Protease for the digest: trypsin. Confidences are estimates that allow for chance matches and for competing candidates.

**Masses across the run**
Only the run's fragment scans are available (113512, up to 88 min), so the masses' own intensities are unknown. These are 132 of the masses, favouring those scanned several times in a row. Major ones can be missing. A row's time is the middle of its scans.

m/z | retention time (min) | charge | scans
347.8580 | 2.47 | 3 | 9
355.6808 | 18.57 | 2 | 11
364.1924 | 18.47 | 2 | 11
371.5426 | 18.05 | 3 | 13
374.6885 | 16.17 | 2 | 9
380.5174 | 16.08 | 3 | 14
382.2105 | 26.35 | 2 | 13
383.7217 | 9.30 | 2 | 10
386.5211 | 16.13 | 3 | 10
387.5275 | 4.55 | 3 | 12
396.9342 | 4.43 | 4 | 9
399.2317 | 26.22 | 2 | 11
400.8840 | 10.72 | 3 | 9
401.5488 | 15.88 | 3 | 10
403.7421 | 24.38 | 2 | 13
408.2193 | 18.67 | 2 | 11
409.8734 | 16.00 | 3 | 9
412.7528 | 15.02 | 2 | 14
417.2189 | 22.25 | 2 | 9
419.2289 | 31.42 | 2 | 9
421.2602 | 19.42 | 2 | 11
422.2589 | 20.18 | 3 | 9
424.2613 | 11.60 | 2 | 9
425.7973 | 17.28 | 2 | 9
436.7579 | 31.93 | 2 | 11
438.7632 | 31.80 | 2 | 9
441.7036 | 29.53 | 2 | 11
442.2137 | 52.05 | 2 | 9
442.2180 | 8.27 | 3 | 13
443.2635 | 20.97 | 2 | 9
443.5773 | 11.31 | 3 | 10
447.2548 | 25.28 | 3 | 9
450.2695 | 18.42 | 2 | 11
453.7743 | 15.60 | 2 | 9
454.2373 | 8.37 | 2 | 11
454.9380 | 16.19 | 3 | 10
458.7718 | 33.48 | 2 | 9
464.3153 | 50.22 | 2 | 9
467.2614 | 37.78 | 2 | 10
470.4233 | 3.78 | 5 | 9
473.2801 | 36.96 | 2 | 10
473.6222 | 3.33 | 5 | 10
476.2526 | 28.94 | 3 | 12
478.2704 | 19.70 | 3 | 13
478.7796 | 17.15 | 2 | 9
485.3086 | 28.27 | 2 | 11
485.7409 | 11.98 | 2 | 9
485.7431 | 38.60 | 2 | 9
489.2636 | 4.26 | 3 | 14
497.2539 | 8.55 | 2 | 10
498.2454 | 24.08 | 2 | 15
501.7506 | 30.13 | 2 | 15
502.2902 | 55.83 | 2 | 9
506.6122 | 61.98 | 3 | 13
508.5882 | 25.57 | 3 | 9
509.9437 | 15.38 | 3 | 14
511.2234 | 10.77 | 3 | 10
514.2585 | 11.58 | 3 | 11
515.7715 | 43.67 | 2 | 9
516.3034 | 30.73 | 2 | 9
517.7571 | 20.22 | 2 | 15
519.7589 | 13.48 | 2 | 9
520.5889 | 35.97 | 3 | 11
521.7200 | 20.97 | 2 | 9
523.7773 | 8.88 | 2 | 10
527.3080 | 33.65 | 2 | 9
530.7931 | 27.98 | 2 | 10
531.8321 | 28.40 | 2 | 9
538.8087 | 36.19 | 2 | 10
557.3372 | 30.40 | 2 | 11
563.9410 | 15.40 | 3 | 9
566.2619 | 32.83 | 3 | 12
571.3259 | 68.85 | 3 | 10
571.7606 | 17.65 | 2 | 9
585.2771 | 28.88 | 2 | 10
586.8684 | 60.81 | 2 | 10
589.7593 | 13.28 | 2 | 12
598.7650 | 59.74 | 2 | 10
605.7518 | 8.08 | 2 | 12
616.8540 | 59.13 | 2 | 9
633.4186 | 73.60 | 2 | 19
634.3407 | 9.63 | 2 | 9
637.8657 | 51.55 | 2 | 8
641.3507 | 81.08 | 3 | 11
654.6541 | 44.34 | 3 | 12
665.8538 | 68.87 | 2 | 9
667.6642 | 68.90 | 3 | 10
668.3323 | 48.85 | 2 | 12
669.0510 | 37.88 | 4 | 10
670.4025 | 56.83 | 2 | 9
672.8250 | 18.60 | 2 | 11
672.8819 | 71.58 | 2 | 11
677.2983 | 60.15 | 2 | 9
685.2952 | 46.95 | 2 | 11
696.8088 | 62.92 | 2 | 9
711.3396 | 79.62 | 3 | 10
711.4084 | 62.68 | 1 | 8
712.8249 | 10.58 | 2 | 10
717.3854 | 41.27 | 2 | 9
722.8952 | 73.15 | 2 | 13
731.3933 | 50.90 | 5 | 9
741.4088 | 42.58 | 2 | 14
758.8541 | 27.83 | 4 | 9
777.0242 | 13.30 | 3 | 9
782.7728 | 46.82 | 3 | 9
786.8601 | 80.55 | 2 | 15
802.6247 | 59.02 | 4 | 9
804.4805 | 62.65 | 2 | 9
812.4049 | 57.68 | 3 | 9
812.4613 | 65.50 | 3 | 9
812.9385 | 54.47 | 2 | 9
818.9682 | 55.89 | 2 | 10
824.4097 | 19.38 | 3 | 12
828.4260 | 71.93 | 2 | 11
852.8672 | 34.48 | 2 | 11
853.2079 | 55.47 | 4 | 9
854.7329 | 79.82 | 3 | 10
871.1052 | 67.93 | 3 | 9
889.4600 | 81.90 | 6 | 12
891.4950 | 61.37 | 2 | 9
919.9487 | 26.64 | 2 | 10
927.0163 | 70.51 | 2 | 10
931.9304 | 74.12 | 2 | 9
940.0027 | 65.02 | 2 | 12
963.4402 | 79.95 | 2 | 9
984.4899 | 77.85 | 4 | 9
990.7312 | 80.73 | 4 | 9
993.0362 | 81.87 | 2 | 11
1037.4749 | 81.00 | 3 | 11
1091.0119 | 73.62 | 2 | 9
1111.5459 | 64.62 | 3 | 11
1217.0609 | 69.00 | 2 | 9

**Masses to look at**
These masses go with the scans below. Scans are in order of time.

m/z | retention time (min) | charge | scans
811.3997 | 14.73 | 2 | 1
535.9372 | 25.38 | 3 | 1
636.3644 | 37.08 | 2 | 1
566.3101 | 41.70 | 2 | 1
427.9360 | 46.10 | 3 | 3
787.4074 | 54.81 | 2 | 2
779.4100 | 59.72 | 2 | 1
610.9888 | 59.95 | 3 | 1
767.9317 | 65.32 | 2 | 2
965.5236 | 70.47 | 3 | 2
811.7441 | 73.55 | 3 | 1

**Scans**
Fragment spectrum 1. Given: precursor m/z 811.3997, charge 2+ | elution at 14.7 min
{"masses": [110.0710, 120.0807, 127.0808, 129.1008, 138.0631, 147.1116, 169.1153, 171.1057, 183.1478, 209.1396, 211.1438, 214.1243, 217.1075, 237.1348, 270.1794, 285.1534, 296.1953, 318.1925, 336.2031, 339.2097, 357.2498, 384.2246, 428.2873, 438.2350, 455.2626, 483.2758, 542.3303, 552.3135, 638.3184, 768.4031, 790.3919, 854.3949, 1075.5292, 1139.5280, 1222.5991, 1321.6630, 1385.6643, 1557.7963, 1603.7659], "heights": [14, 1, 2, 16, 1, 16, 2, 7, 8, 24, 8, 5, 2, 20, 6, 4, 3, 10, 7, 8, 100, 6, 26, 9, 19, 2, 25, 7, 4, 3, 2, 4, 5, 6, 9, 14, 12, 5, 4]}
Fragment annotation:
mz,ion
110.0710,imm. H
120.0807,imm. F
129.1008,y1-H2O
147.1116,y1
209.1396,a2
237.1348,b2
318.1925,b3-H2O
336.2031,b3
483.2758,b4
638.3184,y6
768.4031,b7
790.3919,y8-CH4SO
854.3949,y8
1075.5292,y11-CH4SO
1139.5280,y11
1222.5991,y12-CH4SO
1321.6630,y13-CH4SO
1385.6643,y13
Plausible peptides: {"HVVFGEVTDGM(ox)STVK": 0.90}

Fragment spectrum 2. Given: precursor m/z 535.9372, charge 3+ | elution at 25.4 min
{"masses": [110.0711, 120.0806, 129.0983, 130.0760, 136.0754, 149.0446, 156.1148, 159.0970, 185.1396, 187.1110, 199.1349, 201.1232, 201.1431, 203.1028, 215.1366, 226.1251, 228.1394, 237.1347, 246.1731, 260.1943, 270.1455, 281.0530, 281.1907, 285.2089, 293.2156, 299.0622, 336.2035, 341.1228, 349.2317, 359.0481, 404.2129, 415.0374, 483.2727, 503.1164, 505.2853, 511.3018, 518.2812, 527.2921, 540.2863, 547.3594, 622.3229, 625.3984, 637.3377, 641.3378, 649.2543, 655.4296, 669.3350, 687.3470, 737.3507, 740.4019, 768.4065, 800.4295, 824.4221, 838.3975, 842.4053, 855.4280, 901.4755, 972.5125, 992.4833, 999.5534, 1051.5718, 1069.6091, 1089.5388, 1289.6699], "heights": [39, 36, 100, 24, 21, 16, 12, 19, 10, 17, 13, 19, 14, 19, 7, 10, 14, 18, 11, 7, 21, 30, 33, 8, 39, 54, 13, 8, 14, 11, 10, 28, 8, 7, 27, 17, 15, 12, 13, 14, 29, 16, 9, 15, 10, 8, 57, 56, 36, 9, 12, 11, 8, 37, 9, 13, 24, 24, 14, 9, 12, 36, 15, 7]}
Relative to scan 1, the neutral mass is about 16.00 Da lighter. The peaks in common include that scan's b2, b3, b4 and b7. Shifted by that mass: scan 1's y6 to 622.3229, y8 to 838.3975.
Fragment annotation:
mz,ion
110.0711,imm. H
120.0806,imm. F
237.1347,b2
336.2035,b3
483.2727,b4
622.3229,y6
641.3378,a6
669.3350,b6
737.3507,y7
768.4065,b7
838.3975,y8
Plausible peptides: {"HVVFGEVTDGMSTVK": 0.99}

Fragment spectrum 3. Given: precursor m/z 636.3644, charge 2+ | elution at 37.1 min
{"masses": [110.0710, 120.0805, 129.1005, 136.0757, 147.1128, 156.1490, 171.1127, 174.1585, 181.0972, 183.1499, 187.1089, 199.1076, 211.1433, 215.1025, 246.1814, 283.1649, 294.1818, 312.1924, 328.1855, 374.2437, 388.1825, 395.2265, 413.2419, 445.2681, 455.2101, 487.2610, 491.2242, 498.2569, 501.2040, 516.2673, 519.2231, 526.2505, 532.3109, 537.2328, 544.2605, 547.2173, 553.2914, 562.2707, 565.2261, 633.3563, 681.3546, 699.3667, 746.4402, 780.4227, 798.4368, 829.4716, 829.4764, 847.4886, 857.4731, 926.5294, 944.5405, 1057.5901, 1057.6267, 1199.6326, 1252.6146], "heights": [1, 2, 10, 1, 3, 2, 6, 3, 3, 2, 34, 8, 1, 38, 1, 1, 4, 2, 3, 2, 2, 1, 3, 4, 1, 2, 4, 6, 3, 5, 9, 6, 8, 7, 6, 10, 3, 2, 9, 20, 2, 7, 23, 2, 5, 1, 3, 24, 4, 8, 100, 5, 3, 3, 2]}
Fragment annotation:
mz,ion
129.1005,y1-H2O
147.1128,y1
171.1127,internal PT-CO
181.0972,internal PT-H2O
183.1499,internal LP-CO
187.1089,a2
199.1076,internal PT
211.1433,internal LP
215.1025,b2
246.1814,y2
294.1818,internal LPT-H2O
312.1924,internal LPT
328.1855,b3
374.2437,y3
388.1825,internal TSAQ
413.2419,internal PTLT
532.3109,y5
633.3563,y6
746.4402,y7
829.4764,y8-H2O
847.4886,y8
926.5294,y9-H2O
944.5405,y9
1057.6267,y10
Plausible peptides: {"DVLPTLTSAQVK": 0.99}

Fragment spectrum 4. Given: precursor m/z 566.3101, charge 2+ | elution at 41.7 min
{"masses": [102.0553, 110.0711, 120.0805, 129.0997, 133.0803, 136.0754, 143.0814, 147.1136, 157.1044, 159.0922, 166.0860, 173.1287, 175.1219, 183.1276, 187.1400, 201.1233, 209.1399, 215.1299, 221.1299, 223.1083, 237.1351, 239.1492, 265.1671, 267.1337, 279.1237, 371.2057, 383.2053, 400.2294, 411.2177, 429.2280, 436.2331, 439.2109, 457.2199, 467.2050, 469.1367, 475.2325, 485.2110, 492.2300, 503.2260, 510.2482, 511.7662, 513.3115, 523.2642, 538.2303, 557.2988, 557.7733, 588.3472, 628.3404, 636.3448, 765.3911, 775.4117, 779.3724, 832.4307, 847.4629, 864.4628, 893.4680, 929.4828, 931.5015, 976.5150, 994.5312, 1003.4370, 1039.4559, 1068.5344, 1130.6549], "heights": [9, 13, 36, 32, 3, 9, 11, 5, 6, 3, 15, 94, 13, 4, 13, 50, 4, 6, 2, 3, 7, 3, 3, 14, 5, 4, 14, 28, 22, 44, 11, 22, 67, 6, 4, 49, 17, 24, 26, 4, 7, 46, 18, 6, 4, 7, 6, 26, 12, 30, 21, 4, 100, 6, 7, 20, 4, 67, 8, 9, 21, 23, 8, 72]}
Fragment annotation:
mz,ion
120.0805,imm. F
173.1287,a2
175.1219,y1
201.1233,b2
383.2053,y3-NH3
400.2294,y3
513.3115,y4
557.2988,parent-H2O++
628.3404,y5
775.4117,y6
832.4307,y7
931.5015,y8
Plausible peptides: {"SIVGFDLPQR": 0.99}

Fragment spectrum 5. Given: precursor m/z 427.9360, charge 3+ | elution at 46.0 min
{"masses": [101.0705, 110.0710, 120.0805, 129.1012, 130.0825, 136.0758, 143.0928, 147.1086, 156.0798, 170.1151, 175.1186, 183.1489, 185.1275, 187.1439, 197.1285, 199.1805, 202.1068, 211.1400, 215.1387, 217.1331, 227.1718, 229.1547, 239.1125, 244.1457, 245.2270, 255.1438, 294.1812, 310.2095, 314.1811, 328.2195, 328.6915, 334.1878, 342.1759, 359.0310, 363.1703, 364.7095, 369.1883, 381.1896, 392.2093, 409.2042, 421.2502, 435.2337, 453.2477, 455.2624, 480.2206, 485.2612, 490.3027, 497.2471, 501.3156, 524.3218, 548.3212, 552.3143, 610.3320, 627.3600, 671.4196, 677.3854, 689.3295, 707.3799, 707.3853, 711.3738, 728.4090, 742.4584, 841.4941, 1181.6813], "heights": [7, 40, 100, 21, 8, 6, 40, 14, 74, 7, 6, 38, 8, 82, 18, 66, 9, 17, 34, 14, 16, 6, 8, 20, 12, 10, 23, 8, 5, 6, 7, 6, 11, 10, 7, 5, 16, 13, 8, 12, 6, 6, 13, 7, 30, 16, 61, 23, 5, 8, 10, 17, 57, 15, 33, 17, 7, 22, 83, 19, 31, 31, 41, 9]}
Fragment annotation:
mz,ion
110.0710,imm. H
120.0805,imm. F
129.1012,y1-H2O
197.1285,y3++
199.1805,a2
294.1812,y2
310.2095,b3-H2O
314.1811,y5++
328.2195,b3
334.1878,internal HPV
364.7095,y6++
421.2502,y7++
435.2337,internal THPV
490.3027,y4
610.3320,y5-NH3
627.3600,y5
728.4090,y6
841.4941,y7
Plausible peptides: {"LLTLLTHPVFK": 0.99}

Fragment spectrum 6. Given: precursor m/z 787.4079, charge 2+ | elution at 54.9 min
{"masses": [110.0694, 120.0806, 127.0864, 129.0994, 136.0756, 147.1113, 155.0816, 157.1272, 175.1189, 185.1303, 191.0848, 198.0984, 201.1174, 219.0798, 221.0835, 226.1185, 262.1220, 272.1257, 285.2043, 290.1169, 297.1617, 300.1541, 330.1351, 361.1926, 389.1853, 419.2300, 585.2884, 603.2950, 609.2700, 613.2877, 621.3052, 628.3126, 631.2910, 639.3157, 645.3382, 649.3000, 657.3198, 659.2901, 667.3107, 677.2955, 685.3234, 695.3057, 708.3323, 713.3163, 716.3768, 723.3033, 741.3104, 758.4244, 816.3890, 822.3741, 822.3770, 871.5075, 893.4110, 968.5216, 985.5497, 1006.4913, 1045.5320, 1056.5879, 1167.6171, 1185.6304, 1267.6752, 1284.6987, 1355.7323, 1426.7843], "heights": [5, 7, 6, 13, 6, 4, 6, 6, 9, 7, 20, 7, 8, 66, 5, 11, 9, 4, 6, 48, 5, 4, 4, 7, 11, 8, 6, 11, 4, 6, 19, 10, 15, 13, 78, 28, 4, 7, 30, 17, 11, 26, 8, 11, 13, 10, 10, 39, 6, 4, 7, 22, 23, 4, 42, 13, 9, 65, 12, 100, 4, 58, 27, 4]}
Fragment annotation:
mz,ion
155.0816,b2-CH4SO
175.1189,y1
191.0848,a2
219.0798,b2
226.1185,b3-CH4SO
262.1220,a3
290.1169,b3
300.1541,internal AVE
361.1926,a4
389.1853,b4
628.3126,y5-NH3
645.3382,y5
758.4244,y6
816.3890,b8
871.5075,y7
968.5216,y8-NH3
985.5497,y8
1056.5879,y9
1167.6171,y10-H2O
1185.6304,y10
1267.6752,y11-NH3
1284.6987,y11
1355.7323,y12
1426.7843,y13
Plausible peptides: {"M(ox)AAVEANLLPEMLR": 0.99}

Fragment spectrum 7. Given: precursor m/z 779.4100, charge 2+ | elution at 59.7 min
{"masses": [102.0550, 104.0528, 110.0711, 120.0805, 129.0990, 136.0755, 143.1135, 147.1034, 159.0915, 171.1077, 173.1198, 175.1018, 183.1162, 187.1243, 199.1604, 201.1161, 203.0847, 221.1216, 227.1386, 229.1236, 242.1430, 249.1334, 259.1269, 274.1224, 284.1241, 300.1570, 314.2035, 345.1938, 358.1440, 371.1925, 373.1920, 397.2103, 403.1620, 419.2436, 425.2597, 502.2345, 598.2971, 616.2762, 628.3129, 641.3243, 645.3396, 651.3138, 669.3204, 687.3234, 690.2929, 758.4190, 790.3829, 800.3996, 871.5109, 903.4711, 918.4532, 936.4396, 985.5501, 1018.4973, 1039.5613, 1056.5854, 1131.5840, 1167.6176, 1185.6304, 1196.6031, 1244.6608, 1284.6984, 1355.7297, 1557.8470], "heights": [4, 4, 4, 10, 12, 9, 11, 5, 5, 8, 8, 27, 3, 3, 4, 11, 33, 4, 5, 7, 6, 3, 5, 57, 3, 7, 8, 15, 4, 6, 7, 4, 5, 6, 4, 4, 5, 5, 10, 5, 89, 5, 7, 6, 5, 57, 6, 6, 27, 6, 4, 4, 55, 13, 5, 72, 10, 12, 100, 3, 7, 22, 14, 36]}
Compared with scan 6, the neutral mass is about 16.00 Da lighter. Recurring here: that scan's y5, y6, y7, y8, y9, y10, y11 and y12. Moved by the same mass: scan 6's b2 to 203.0847, b3 to 274.1224, b4 to 373.1920, b8 to 800.3996.
Fragment annotation:
mz,ion
102.0550,imm. E
104.0528,imm. M
203.0847,b2
274.1224,b3
300.1570,internal AVE
345.1938,a4
358.1440,internal PEM
371.1925,internal AAVE
373.1920,b4
419.2436,y3
502.2345,b5
628.3129,y5-NH3
645.3396,y5
687.3234,b7
758.4190,y6
800.3996,b8
871.5109,y7
985.5501,y8
1039.5613,y9-NH3
1056.5854,y9
1167.6176,y10-H2O
1185.6304,y10
1284.6984,y11
1355.7297,y12
Plausible peptides: {"MAAVEANLLPEMLR": 0.99}

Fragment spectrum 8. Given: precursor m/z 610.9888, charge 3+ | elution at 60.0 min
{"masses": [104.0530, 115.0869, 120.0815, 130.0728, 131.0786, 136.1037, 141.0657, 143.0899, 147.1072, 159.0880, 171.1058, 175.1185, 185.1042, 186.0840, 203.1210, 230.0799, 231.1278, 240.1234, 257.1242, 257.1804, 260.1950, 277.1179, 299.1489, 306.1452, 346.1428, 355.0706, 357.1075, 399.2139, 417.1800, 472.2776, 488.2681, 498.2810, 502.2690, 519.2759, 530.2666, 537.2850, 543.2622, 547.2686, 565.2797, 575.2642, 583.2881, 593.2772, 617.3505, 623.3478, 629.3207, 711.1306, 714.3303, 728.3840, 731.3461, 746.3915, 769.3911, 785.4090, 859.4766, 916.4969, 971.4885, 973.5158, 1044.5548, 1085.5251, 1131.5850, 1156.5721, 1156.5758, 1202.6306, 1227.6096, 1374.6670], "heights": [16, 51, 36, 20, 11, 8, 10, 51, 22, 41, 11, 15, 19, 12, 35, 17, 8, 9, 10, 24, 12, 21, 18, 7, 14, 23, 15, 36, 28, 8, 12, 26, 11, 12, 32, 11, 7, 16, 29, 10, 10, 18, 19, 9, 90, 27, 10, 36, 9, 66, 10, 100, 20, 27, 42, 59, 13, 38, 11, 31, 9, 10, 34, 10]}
Fragment annotation:
mz,ion
104.0530,imm. M
203.1210,a2
260.1950,y2
346.1428,b3
417.1800,b4
502.2690,a5
530.2666,b5
617.3505,y5
728.3840,y6-H2O
746.3915,y6
769.3911,b8-H2O
859.4766,y7
916.4969,y8
973.5158,y9
1044.5548,y10
1131.5850,y11
1202.6306,y12
Plausible peptides: {"MVDAIVASAGGIEEDIIK": 0.99}
Probable co-eluting peptide: AANDSFAANWGVMVSHR [z=3] - y1 175.1185, b3 257.1242, y4 498.2810, y5 629.3207, y7 785.4090, y8 971.4885, y9 1085.5251, y10 1156.5721, y11 1227.6096, y12 1374.6670

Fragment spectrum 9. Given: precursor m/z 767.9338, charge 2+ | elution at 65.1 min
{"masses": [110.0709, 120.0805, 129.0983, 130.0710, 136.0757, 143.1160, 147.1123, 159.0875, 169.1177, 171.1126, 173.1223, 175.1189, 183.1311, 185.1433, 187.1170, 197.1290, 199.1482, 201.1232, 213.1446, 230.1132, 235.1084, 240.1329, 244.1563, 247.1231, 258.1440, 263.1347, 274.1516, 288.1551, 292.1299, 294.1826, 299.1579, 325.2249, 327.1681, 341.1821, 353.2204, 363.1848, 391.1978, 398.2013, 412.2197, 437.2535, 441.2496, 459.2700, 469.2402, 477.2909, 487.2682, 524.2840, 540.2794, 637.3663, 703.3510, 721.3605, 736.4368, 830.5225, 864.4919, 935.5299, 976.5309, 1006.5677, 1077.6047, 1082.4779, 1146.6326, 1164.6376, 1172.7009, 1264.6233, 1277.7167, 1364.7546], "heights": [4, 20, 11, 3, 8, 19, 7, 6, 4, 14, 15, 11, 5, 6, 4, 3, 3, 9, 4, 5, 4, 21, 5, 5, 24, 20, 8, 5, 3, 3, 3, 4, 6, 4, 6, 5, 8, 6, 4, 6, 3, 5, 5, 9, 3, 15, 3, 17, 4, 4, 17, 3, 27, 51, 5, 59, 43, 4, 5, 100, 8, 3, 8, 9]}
Fragment annotation:
mz,ion
136.0757,imm. Y
143.1160,a2
171.1126,b2
175.1189,y1
201.1232,internal IS
230.1132,internal SAA
240.1329,b3-H2O
258.1440,b3
288.1551,internal SIS
353.2204,b4-H2O
437.2535,y3
524.2840,y4
637.3663,y5
736.4368,y6
864.4919,y7
935.5299,y8
1006.5677,y9
1077.6047,y10
1146.6326,y11-H2O
1164.6376,y11
1277.7167,y12
1364.7546,y13
Plausible peptides: {"GISISAAAQVLSYVR": 0.99}

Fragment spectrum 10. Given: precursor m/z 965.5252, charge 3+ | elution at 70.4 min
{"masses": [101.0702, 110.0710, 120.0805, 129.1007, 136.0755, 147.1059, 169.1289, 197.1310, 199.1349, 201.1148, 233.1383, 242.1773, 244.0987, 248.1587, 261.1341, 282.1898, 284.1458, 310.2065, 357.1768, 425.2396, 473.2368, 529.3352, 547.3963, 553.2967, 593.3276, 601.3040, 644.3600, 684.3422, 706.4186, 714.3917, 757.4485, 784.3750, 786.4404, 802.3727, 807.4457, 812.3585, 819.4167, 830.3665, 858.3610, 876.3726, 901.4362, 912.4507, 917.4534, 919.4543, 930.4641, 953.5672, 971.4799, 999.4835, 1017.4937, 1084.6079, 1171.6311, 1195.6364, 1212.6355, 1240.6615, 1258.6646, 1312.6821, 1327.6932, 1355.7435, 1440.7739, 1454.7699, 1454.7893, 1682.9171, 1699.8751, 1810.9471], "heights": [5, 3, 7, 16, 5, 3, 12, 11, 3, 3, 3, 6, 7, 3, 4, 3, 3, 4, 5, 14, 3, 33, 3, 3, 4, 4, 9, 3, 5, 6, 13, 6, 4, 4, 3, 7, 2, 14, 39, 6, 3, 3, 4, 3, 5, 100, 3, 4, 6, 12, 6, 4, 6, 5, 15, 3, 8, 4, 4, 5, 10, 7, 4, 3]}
Fragment annotation:
mz,ion
101.0702,imm. Q
120.0805,imm. F
129.1007,y1-H2O
248.1587,y2
357.1768,internal LDQ
425.2396,internal PVLD
473.2368,internal PVFE
529.3352,y5
553.2967,internal PVLDQ
593.3276,internal PVIDPA
644.3600,y6
684.3422,internal PVLDQM
757.4485,y7
953.5672,y9
1084.6079,y10
1171.6311,b10
1195.6364,y11-NH3
1240.6615,b11-H2O
1258.6646,b11
1327.6932,y12
1355.7435,b12
1440.7739,y13
1454.7893,b13
1682.9171,b15
1810.9471,b16
Plausible peptides: {"LKPVFEQLSESPVLDQMPVIDPALTK": 0.90}

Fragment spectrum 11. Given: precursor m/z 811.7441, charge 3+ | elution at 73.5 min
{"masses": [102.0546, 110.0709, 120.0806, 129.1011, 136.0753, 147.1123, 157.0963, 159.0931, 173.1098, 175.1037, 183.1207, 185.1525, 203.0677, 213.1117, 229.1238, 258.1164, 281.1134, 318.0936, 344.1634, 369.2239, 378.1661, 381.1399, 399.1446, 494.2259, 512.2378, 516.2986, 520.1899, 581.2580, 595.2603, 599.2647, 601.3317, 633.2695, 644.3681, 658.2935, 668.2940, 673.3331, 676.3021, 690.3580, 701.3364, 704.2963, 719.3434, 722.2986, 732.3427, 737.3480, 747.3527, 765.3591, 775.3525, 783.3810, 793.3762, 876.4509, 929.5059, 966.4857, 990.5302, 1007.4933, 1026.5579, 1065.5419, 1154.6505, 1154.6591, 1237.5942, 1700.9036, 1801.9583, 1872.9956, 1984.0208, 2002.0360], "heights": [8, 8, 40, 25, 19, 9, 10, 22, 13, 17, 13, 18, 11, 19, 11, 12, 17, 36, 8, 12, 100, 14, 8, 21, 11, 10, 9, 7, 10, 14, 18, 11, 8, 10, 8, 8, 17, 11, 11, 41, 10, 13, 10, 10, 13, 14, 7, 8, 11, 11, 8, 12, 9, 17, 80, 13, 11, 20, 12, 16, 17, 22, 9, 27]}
Fragment annotation:
mz,ion
102.0546,imm. E
120.0806,imm. F
159.0931,imm. W
203.0677,b2
318.0936,b3
644.3681,y5
929.5059,y8
1026.5579,y9
1154.6505,y10
1700.9036,y14
1801.9583,y15
1872.9956,y16
1984.0208,y17-H2O
2002.0360,y17
Plausible peptides: {"SDDLEATWNFVKPGIDQILDR via the M+1 peak": 0.99}

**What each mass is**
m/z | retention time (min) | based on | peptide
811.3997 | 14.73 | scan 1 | HVVFGEVTDGM(ox)STVK
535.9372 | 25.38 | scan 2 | HVVFGEVTDGMSTVK
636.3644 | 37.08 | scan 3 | DVLPTLTSAQVK
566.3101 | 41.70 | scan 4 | SIVGFDLPQR
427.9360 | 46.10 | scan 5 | LLTLLTHPVFK
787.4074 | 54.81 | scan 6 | M(ox)AAVEANLLPEMLR
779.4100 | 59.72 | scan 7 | MAAVEANLLPEMLR
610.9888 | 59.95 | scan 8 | MVDAIVASAGGIEEDIIK
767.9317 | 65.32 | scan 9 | GISISAAAQVLSYVR
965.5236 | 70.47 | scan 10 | LKPVFEQLSESPVLDQMPVIDPALTK
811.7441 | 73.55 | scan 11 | SDDLEATWNFVKPGIDQILDR via the M+1 peak